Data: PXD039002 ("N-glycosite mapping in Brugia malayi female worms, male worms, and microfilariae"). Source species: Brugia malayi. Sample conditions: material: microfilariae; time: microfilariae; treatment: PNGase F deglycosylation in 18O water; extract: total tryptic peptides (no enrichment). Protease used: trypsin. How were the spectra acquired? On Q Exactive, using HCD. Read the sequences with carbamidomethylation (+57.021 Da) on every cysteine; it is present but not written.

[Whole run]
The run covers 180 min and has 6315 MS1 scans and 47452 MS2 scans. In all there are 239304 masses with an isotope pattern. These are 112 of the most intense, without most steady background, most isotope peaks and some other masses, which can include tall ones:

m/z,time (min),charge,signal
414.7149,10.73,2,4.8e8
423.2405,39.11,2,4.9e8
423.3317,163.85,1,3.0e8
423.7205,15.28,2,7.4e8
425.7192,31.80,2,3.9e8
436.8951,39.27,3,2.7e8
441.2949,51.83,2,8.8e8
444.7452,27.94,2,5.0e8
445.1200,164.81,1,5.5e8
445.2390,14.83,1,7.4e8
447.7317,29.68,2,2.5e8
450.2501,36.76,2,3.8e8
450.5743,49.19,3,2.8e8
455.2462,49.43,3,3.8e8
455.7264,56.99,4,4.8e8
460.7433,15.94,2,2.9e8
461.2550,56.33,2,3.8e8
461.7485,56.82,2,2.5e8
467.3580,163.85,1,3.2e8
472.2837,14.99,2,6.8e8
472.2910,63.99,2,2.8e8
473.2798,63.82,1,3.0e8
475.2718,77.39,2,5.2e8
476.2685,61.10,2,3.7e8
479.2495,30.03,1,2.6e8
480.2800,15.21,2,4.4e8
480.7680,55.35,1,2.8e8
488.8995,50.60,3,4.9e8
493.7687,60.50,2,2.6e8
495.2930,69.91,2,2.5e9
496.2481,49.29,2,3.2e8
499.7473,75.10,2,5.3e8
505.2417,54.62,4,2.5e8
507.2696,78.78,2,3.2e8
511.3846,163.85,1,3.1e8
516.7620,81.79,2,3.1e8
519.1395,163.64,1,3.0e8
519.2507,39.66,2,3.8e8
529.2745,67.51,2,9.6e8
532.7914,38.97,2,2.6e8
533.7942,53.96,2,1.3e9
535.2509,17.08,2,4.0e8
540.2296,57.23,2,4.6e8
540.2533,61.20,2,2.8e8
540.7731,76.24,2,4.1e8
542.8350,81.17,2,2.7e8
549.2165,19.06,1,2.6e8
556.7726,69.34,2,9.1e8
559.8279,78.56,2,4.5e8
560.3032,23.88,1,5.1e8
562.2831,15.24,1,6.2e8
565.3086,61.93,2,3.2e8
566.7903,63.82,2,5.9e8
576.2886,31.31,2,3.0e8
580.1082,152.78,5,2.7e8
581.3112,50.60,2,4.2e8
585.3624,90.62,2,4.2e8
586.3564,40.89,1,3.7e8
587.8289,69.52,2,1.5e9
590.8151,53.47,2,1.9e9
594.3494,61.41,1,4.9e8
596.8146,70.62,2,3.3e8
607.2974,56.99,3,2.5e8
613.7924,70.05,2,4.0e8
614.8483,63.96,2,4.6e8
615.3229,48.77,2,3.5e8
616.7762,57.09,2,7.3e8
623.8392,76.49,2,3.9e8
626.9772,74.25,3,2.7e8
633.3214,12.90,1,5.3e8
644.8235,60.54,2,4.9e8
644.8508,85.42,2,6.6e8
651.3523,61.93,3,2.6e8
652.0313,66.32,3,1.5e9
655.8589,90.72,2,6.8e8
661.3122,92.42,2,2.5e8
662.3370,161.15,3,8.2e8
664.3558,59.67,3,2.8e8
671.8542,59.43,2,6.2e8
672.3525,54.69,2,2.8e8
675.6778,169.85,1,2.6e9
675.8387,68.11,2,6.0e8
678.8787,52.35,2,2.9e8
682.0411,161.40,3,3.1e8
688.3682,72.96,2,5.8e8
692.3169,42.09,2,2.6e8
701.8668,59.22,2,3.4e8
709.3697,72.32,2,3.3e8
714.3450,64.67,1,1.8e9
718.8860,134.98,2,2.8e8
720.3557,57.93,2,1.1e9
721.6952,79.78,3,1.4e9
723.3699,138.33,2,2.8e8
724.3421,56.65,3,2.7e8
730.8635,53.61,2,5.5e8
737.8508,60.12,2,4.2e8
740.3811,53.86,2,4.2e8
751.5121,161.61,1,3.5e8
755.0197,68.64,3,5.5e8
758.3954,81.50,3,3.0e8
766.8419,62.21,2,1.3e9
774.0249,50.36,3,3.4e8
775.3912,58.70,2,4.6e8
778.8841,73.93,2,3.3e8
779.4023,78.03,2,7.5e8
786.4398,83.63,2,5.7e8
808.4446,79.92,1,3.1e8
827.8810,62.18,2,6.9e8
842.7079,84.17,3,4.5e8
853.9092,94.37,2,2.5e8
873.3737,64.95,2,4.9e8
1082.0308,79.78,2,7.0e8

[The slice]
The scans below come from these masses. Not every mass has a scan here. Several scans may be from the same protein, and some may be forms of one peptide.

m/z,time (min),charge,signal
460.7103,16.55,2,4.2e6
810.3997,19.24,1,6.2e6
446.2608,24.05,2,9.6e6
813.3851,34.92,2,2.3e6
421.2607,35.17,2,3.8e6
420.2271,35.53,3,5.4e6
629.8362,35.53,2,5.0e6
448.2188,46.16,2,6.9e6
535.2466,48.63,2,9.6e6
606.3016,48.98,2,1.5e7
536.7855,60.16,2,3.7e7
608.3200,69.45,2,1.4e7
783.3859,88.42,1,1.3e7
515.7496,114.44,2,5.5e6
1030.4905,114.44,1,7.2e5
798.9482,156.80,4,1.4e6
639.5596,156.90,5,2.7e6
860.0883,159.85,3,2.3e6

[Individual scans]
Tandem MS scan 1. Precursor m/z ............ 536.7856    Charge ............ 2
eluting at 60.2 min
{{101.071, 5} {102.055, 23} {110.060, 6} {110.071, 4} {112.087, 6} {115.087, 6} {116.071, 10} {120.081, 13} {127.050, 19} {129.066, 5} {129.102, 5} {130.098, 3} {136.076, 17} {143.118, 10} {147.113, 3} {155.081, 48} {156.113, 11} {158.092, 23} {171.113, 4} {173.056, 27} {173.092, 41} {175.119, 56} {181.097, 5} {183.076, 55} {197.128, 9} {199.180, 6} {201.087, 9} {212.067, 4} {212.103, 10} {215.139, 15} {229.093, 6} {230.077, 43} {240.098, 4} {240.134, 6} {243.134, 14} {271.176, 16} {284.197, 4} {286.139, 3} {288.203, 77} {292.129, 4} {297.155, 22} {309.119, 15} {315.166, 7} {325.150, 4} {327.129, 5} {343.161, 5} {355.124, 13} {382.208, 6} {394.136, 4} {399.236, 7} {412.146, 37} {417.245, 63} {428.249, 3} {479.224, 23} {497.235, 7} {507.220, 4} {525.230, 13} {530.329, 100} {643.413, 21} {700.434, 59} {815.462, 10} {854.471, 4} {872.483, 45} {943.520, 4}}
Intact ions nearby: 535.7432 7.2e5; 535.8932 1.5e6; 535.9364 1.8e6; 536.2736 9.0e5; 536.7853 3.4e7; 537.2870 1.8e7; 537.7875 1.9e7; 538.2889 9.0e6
Peptide call: EAGDGLIELR
Probability correct: 0.99
Competing matches: nothing close
Fragment annotation: {"int AG-CO": 101.07, "a1": 102.06, "imm. R-NH3": 112.09, "int AG": 129.07, "int GL-CO": 143.12, "y1-NH3": 158.09, "int GL": 171.11, "int GD": 173.06, "a2": 173.09, "y1": 175.12, "b2-H2O": 183.08, "b2": 201.09, "int IE-CO": 215.14, "int GDG": 230.08, "b3-H2O": 240.10, "int IE": 243.13, "y2-NH3": 271.18, "int GLI": 284.20, "int DGL": 286.14, "y2": 288.20, "int GDGL": 343.16, "b4-H2O": 355.12, "y3-H2O": 399.24, "b5-H2O": 412.15, "y3": 417.25, "b6-H2O": 525.23, "y4": 530.33, "y5": 643.41, "y6": 700.43, "y7": 815.46, "y8-H2O": 854.47, "y8": 872.48, "y9": 943.52}

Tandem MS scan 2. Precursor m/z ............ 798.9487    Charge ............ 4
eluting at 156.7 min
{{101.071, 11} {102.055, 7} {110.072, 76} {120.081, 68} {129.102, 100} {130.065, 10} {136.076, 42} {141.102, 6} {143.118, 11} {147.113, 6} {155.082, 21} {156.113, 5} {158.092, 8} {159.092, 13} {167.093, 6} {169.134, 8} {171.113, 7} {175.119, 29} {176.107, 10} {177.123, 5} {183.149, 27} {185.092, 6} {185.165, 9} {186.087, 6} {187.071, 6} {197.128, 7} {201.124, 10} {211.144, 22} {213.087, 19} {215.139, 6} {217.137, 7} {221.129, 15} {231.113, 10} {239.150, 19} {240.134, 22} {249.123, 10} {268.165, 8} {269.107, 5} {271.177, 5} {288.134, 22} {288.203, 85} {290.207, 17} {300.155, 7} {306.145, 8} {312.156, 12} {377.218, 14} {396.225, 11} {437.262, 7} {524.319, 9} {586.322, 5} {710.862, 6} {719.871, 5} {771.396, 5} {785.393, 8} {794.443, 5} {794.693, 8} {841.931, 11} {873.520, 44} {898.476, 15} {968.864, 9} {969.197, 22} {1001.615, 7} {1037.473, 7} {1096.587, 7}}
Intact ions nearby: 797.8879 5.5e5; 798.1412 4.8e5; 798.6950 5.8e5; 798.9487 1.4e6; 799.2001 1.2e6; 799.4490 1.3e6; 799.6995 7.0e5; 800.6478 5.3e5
Peptide call: FTGVKPDVIGEGTHMLIPGIQKPIIFDIR via the M+1 peak
Probability correct: 0.90
Competing matches: nothing close
Fragment annotation: {"imm. Q": 101.07, "imm. E": 102.06, "imm. H": 110.07, "imm. F": 120.08, "int IG-CO": 143.12, "int PG": 155.08, "y1-NH3": 158.09, "int IG": 171.11, "y1": 175.12, "int IP-CO": 183.15, "int PD-CO": 185.09, "int GE": 187.07, "int IP": 211.14, "int PD": 213.09, "a2": 221.13, "b2-H2O": 231.11, "b2": 249.12, "int IPG": 268.17, "int HM": 269.11, "y2-NH3": 271.18, "b3-H2O": 288.13, "y2": 288.20, "int IGE": 300.16, "b3": 306.15, "int PDV": 312.16, "int PGIQ": 396.23, "y7 2+": 437.26, "int PGIQK": 524.32, "int PIIFD": 586.32, "b14-H2O 2+": 710.86, "b14 2+": 719.87, "b15 2+": 785.39, "p-NH3 4+": 794.44, "p-NH3 4+ iso1": 794.69, "b16 2+": 841.93, "y7": 873.52, "b17 2+": 898.48, "b27 3+": 968.86, "b27 3+ iso1": 969.20, "y8": 1001.62}

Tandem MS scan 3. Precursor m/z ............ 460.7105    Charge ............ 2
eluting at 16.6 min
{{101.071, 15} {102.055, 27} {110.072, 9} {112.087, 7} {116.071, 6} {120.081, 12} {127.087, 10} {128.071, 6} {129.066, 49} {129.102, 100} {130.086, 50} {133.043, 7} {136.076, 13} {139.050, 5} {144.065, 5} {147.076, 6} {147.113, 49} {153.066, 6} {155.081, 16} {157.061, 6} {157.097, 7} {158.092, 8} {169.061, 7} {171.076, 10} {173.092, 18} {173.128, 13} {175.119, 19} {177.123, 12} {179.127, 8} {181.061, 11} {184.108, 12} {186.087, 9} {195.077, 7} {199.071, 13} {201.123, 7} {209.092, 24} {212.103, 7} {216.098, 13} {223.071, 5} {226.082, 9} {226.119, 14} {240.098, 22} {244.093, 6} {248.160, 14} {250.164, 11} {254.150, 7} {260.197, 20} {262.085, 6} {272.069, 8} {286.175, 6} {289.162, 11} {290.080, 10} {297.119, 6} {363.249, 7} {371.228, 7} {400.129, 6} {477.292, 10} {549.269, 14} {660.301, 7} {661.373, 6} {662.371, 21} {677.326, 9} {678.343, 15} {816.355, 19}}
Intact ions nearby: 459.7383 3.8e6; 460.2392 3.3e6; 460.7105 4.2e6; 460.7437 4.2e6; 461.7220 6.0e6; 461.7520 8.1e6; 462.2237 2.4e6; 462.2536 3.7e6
Peptide call: NEQCEIK
Probability correct: 0.60
Competing matches: another sequence or form - 0.40
Fragment annotation: {"imm. Q": 101.07, "imm. E": 102.06, "y1-H2O": 129.10, "y1-NH3": 130.09, "imm. C(cam)": 133.04, "y1": 147.11, "a2": 216.10, "b2-H2O": 226.08, "b2": 244.09, "y2": 260.20, "y3-H2O": 371.23, "y4": 549.27, "y5-NH3": 660.30, "y5": 677.33}

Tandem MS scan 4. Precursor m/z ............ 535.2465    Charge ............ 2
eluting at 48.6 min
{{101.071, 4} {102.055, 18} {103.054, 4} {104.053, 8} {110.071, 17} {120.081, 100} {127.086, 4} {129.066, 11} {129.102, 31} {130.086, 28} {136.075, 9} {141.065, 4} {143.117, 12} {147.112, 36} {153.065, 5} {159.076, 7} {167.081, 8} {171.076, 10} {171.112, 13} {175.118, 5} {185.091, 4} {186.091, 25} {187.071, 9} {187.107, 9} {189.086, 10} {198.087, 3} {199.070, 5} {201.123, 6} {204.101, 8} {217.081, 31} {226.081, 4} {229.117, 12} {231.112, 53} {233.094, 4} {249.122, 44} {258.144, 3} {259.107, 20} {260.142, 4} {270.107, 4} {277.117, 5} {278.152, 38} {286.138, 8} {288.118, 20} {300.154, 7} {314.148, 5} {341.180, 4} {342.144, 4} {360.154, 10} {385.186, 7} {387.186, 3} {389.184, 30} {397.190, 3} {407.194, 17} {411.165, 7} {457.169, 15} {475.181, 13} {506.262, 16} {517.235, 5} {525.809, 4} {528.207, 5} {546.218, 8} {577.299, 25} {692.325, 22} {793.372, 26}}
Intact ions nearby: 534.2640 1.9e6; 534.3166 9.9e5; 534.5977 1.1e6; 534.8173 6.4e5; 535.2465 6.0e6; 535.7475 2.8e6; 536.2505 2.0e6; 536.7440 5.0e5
Peptide call: EFTDAVEMK
Probability correct: 0.99
Competing matches: nothing close
Fragment annotation: {"a1": 102.06, "imm. M": 104.05, "imm. F": 120.08, "y1-H2O": 129.10, "y1-NH3": 130.09, "int AV-CO": 143.12, "y1": 147.11, "int DA-CO": 159.08, "int AV": 171.11, "int DA": 187.07, "int TD-CO": 189.09, "int TD-H2O": 199.07, "int VE-CO": 201.12, "int TD": 217.08, "int VE": 229.12, "a2": 249.12, "b2-H2O": 259.11, "y2-H2O": 260.14, "int TDA-H2O": 270.11, "b2": 277.12, "y2": 278.15, "int DAV": 286.14, "int TDA": 288.12, "int AVE": 300.15, "b3-H2O": 360.15, "int TDAV": 387.19, "y3-H2O": 389.18, "y7 2+": 397.19, "y3": 407.19, "b4-H2O": 475.18, "y4": 506.26, "b5-H2O": 546.22, "y5": 577.30, "y6": 692.33, "y7": 793.37}

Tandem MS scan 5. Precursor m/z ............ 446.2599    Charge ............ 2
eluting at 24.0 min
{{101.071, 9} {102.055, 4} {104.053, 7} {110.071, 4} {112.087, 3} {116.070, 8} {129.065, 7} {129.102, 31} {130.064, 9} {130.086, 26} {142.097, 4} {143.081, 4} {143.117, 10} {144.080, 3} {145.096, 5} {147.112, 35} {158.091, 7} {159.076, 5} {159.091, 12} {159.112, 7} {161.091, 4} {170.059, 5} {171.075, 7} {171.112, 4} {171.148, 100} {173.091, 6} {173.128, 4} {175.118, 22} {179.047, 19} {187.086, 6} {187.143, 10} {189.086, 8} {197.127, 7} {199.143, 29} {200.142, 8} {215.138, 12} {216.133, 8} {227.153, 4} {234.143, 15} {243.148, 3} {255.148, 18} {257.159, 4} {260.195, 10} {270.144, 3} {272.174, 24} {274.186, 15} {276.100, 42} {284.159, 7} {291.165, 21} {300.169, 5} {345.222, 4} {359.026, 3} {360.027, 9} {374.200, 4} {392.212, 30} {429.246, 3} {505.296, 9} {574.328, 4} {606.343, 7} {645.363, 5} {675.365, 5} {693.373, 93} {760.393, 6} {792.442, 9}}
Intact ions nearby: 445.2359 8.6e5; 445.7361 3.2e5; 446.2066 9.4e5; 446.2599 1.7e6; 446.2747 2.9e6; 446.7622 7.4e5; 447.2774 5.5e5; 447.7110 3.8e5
Peptide call: VVSTITGSK
Probability correct: 0.99
Competing matches: nothing close
Fragment annotation: {"y1-H2O": 129.10, "y1-NH3": 130.09, "y1": 147.11, "int TG": 159.08, "int ST-CO": 161.09, "int ST-H2O": 171.08, "a2": 171.15, "int TI-CO": 187.14, "int ST": 189.09, "int TI-H2O": 197.13, "b2": 199.14, "int TI": 215.14, "y2-H2O": 216.13, "y2": 234.14, "y3": 291.17, "y4-H2O": 374.20, "y4": 392.21, "y5": 505.30, "y6": 606.34, "y7-H2O": 675.37, "y7": 693.37, "y8": 792.44}

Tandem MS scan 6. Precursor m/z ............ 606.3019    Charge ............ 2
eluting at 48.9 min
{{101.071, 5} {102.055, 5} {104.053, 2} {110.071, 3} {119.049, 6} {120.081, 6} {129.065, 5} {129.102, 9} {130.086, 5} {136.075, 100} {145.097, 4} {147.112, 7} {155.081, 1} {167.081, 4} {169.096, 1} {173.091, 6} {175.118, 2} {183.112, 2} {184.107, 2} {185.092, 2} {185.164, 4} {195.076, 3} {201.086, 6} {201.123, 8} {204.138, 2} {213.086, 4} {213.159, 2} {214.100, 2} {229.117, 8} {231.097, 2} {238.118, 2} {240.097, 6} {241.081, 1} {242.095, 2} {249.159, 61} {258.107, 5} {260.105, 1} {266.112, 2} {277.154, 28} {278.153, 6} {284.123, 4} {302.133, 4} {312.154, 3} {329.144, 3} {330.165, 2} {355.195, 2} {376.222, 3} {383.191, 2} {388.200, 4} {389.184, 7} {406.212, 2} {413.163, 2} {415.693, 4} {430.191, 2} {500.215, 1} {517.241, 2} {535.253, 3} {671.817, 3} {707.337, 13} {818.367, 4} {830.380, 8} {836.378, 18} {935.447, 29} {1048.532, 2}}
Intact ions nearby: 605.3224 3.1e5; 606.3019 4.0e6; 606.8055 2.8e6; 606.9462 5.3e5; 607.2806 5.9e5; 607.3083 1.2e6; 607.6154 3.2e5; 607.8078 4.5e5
Peptide call: YLVETAEQMK
Probability correct: 0.99
Competing matches: nothing close
Fragment annotation: {"imm. Q": 101.07, "imm. E": 102.06, "imm. M": 104.05, "y1-H2O": 129.10, "y1-NH3": 130.09, "imm. Y": 136.08, "int TA-CO": 145.10, "y1": 147.11, "int TA-H2O": 155.08, "int TA": 173.09, "int LV-CO": 185.16, "int AE": 201.09, "int VE-CO": 201.12, "int ET-H2O": 213.09, "int LV": 213.16, "int VE": 229.12, "int ET": 231.10, "int EQ-H2O": 240.10, "a2": 249.16, "int EQ": 258.11, "int QM": 260.11, "b2": 277.15, "y2": 278.15, "int ETA-H2O": 284.12, "int ETA": 302.13, "int VET-H2O": 312.15, "int AEQ": 329.14, "int VET": 330.17, "b3": 376.22, "y3-H2O": 388.20, "y3-NH3": 389.18, "y3": 406.21, "int TAEQ": 430.19, "y4-H2O": 517.24, "y4": 535.25, "y6": 707.34, "y7-H2O": 818.37, "y7": 836.38, "y8": 935.45, "y9": 1048.53}

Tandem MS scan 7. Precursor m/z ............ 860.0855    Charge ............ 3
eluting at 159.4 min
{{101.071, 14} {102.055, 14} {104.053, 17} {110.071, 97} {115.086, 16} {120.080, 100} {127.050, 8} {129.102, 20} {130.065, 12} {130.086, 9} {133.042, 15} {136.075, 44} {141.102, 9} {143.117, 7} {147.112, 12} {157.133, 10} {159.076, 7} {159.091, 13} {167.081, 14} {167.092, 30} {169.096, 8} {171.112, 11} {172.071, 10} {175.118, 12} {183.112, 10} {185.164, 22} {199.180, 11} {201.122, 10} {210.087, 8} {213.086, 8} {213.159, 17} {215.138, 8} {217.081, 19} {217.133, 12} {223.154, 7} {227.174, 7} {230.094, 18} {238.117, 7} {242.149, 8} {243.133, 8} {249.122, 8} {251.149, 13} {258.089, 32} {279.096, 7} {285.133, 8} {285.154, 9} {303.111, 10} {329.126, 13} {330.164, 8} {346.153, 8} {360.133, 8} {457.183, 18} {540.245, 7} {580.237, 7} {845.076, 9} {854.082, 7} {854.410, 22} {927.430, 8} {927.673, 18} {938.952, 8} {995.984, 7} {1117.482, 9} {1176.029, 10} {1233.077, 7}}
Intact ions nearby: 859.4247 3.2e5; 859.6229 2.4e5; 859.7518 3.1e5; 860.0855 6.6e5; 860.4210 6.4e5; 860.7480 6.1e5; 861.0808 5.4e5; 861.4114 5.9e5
Peptide call: unassigned

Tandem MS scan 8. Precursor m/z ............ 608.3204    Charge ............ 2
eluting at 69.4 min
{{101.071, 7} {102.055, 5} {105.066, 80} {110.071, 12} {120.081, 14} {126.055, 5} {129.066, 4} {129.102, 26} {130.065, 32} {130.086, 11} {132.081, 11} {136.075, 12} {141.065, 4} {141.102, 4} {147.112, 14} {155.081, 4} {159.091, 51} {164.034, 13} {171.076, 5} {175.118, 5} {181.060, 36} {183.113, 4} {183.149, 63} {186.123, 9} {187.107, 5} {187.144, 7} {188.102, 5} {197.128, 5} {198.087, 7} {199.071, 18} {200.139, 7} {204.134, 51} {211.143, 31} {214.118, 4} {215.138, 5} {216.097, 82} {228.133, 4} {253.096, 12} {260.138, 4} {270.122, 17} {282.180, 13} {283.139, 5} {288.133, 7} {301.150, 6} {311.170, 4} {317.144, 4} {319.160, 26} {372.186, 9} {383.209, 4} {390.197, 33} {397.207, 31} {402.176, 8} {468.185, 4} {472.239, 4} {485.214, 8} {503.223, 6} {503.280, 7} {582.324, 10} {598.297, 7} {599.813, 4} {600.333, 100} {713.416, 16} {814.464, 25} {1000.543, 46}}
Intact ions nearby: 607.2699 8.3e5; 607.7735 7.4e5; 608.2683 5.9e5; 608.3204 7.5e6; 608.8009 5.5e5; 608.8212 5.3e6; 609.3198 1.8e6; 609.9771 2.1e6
Peptide call: SQWTIPIADGK
Probability correct: 0.99
Competing matches: nothing close
Fragment annotation: {"imm. Q": 101.07, "y1-H2O": 129.10, "y1-NH3": 130.09, "y1": 147.11, "imm. W": 159.09, "int IP-CO": 183.15, "y2-H2O": 186.12, "y2-NH3": 187.11, "int TI-CO": 187.14, "a2": 188.10, "int TI-H2O": 197.13, "b2-H2O": 198.09, "b2-NH3": 199.07, "y2": 204.13, "int IP": 211.14, "int TI": 215.14, "b2": 216.10, "int WT-CO": 260.14, "int WT-H2O": 270.12, "int PIA": 282.18, "int WT": 288.13, "y3-H2O": 301.15, "y3": 319.16, "y4-H2O": 372.19, "y4": 390.20, "int PIAD": 397.21, "b3": 402.18, "b4-H2O": 485.21, "b4": 503.22, "y5": 503.28, "y6-H2O": 582.32, "b5-H2O": 598.30, "y6": 600.33, "y7": 713.42, "y8": 814.46, "y9": 1000.54}

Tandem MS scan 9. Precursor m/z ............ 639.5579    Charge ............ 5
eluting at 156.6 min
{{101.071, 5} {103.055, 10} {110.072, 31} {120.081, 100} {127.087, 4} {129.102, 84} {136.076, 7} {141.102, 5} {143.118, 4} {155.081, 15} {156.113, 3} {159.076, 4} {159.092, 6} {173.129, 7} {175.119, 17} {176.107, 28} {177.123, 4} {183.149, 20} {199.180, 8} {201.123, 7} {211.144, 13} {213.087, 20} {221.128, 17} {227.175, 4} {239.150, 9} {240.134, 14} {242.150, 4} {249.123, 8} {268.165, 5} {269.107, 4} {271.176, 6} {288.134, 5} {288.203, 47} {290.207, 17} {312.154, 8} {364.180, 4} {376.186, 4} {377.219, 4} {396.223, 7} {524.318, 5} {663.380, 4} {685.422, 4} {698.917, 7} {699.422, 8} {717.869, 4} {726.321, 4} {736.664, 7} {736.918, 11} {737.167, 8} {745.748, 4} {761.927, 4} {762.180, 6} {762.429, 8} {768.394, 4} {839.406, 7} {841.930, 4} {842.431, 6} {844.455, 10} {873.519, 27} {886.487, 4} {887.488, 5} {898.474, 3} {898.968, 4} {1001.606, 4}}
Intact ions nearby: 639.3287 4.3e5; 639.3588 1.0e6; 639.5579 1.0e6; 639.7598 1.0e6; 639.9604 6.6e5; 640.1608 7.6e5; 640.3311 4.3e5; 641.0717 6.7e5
Peptide call: FTGVKPDVIGEGTHMLIPGIQKPIIFDIR via the M+2 peak
Probability correct: 0.85
Competing matches: another sequence or form - 0.15
Fragment annotation: {"imm. Q": 101.07, "imm. H": 110.07, "imm. F": 120.08, "int PG-CO": 127.09, "int PG": 155.08, "int TG": 159.08, "y1": 175.12, "int IP-CO": 183.15, "int LI-CO": 199.18, "int IP": 211.14, "int PD": 213.09, "a2": 221.13, "int LI": 227.18, "int IQ": 242.15, "b2": 249.12, "int IPG": 268.17, "int HM": 269.11, "y2-NH3": 271.18, "b3-H2O": 288.13, "y2": 288.20, "int PDV": 312.15, "int IFD": 376.19, "int PGIQ": 396.22, "int PGIQK": 524.32, "y5": 663.38, "y12 2+": 698.92, "y12 2+ iso1": 699.42, "y20 3+": 745.75, "b16 2+": 841.93, "b16 2+ iso1": 842.43, "b8": 844.46, "y7": 873.52, "b17 2+": 898.47, "b17 2+ iso1": 898.97, "y8": 1001.61}

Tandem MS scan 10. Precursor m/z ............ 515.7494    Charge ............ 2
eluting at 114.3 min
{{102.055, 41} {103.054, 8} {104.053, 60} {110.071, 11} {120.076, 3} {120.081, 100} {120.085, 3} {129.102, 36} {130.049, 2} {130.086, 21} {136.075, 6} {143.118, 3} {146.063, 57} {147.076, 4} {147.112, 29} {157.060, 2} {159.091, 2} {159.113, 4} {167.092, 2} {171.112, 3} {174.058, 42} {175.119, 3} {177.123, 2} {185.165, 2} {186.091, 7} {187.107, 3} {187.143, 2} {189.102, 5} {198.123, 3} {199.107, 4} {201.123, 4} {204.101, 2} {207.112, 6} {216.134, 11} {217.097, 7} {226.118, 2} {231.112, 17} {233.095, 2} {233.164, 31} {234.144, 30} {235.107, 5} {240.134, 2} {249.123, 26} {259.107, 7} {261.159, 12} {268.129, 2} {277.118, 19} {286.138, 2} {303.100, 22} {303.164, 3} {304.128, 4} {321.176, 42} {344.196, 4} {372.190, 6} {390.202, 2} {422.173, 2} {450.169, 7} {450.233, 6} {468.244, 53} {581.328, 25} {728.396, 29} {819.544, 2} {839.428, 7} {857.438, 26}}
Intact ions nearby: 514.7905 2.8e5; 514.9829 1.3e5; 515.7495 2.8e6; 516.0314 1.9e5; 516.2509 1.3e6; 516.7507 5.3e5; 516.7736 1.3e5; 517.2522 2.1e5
Peptide call: [+42.0106]-MEFIFSSK
Probability correct: 0.99
Competing matches: nothing close
Fragment annotation: {"imm. E": 102.06, "imm. M": 104.05, "imm. F": 120.08, "y1-H2O": 129.10, "y1-NH3": 130.09, "a1": 146.06, "y1": 147.11, "b1": 174.06, "int FS-CO": 207.11, "y2-H2O": 216.13, "int FS-H2O": 217.10, "int FI-CO": 233.16, "y2": 234.14, "int FS": 235.11, "int EF-CO": 249.12, "int EF-H2O": 259.11, "int FI": 261.16, "int EF": 277.12, "b2": 303.10, "y3-H2O": 303.16, "y3": 321.18, "int EFI-H2O": 372.19, "int EFI": 390.20, "a3": 422.17, "b3": 450.17, "y4-H2O": 450.23, "y4": 468.24, "y5": 581.33, "y6": 728.40, "y7-H2O": 839.43, "y7": 857.44}

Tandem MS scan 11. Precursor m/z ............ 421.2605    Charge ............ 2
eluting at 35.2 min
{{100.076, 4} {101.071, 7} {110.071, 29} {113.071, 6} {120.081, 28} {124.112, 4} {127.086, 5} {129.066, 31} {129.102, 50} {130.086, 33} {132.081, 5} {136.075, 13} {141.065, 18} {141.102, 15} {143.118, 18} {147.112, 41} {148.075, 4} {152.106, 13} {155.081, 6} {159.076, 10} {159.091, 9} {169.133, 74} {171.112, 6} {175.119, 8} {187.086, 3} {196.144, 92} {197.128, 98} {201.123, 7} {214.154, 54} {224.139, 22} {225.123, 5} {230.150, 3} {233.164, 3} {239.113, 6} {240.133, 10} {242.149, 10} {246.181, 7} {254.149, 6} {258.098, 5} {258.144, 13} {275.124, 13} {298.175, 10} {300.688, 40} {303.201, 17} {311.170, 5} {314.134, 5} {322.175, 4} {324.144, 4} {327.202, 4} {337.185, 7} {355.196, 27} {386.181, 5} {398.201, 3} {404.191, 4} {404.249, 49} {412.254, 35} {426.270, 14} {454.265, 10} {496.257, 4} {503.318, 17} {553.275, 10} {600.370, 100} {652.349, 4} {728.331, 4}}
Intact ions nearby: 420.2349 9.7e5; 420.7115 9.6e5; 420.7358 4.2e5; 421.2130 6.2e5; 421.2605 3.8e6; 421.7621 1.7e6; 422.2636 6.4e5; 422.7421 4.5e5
Peptide call: QLPVTGVK
Probability correct: 0.99
Competing matches: nothing close
Fragment annotation: {"a1": 101.07, "y1-H2O": 129.10, "y1-NH3": 130.09, "y1": 147.11, "a2": 214.15, "b2-H2O": 224.14, "b2-NH3": 225.12, "int VTG-H2O": 240.13, "b2": 242.15, "y2": 246.18, "int VTG": 258.14, "int PVT": 298.18, "y6 2+": 300.69, "y3": 303.20, "b3-NH3": 322.18, "int PVTG": 355.20, "y4": 404.25, "p-H2O 2+": 412.25, "int PVTGV": 454.27, "y5": 503.32, "y6": 600.37}

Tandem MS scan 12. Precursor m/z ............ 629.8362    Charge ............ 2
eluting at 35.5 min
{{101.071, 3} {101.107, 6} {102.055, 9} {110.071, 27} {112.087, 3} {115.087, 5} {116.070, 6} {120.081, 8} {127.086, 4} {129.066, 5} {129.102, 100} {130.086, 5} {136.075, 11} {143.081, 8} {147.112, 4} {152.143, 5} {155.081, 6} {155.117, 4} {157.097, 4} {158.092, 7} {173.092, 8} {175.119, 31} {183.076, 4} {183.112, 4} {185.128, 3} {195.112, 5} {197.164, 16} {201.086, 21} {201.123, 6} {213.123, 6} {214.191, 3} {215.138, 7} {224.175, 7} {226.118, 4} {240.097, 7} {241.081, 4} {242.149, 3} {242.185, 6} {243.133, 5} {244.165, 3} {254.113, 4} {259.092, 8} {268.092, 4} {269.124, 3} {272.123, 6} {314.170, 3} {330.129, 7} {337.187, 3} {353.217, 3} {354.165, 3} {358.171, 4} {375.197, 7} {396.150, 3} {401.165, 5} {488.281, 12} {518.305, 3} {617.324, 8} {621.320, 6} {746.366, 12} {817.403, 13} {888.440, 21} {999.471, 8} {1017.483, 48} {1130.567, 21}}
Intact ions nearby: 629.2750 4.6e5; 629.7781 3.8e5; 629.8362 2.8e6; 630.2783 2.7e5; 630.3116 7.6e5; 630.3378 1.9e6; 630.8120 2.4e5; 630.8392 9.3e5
Peptide call: KIEAAEEIAER
Probability correct: 0.99
Competing matches: nothing close
Fragment annotation: {"a1": 101.11, "imm. E": 102.06, "imm. R-NH3": 112.09, "y1-NH3": 158.09, "y1": 175.12, "a2": 214.19, "b2-H2O": 224.18, "b2": 242.19, "int EAA-H2O": 254.11, "int EAA": 272.12, "int IEA": 314.17, "int AEE": 330.13, "b3-H2O": 353.22, "y3-NH3": 358.17, "y3": 375.20, "int EAAE": 401.17, "y4": 488.28, "y5": 617.32, "p-NH3 2+": 621.32, "y6": 746.37, "y7": 817.40, "y8": 888.44, "y9-H2O": 999.47, "y9": 1017.48, "y10": 1130.57}

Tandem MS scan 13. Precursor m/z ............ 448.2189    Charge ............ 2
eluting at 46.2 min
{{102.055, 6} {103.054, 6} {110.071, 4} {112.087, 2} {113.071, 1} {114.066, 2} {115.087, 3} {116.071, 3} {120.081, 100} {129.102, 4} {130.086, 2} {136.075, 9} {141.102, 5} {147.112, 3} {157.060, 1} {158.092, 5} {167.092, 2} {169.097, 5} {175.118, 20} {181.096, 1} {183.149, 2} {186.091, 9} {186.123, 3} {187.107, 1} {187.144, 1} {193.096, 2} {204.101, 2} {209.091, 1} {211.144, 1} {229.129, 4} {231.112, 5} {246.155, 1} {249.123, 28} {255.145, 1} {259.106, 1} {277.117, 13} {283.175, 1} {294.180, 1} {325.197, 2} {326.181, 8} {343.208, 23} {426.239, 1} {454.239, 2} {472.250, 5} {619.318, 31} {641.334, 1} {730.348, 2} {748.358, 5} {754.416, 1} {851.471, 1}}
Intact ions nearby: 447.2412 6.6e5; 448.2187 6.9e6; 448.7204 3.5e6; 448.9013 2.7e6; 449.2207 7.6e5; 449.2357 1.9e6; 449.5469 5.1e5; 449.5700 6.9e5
Peptide call: FEFEPAR
Probability correct: 0.99
Competing matches: nothing close
Fragment annotation: {"imm. E": 102.06, "imm. R-NH3": 112.09, "imm. F": 120.08, "int PA-CO": 141.10, "y1-NH3": 158.09, "int PA": 169.10, "y1": 175.12, "y2-NH3": 229.13, "y2": 246.16, "a2": 249.12, "b2-H2O": 259.11, "b2": 277.12, "y3-H2O": 325.20, "y3-NH3": 326.18, "y3": 343.21, "y4-H2O": 454.24, "y4": 472.25, "y5": 619.32, "y6-H2O": 730.35, "y6": 748.36}

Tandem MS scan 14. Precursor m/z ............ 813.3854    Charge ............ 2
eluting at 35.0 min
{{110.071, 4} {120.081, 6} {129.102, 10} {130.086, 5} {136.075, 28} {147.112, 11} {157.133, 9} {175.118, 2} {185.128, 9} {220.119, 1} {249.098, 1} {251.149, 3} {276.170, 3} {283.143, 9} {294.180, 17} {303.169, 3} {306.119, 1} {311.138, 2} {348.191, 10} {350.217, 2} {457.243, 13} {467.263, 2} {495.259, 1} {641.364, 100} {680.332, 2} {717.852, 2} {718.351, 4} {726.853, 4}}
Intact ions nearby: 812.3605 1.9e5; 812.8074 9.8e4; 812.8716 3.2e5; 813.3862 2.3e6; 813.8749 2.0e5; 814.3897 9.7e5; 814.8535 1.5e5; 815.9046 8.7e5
Peptide call: unidentified

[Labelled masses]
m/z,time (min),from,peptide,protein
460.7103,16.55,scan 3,NEQCEIK (uncertain),"Bma-cap-1, if the peptide is right"
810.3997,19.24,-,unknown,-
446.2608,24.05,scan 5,VVSTITGSK,bma-phb-1
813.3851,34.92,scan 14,unknown,-
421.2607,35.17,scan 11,QLPVTGVK,Bma-cap-1
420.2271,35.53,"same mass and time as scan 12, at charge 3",KIEAAEEIAER,bma-phb-1
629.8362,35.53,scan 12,KIEAAEEIAER,bma-phb-1
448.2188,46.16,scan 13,FEFEPAR,bma-elo-5
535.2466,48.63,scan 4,EFTDAVEMK,bma-phb-1
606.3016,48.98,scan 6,YLVETAEQMK,bma-phb-1
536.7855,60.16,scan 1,EAGDGLIELR,bma-phb-1
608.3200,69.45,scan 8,SQWTIPIADGK,Bma-cap-1
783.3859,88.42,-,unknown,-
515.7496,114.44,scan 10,[+42.0106]-MEFIFSSK,bma-elo-5
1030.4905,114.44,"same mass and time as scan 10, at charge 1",[+42.0106]-MEFIFSSK,bma-elo-5
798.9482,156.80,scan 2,FTGVKPDVIGEGTHMLIPGIQKPIIFDIR via the M+1 peak,bma-phb-1
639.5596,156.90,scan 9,FTGVKPDVIGEGTHMLIPGIQKPIIFDIR via the M+2 peak,bma-phb-1
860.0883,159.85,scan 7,unknown,-

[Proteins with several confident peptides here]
- Scans 1, 2, 4, 5, 6, 9 and 12: 6 peptides of Prohibitin (bma-phb-1, A0A0J9YC91). These scans cover residues 45-73, 78-86, 181-189, 201-210 and 233-253 of its 276 residues.
- Scans 8 and 11: 2 peptides of F-actin-capping protein subunit alpha (Bma-cap-1, A0A4E9ESR8). These scans cover residues 172-182 and 266-273 of its 291 residues. Scan 3 may belong here too.
- Scans 10 and 13: 2 peptides of Elongation of very long chain fatty acids protein (bma-elo-5, A0A0H5S4J8). These scans cover residues 7-21 of its 274 residues.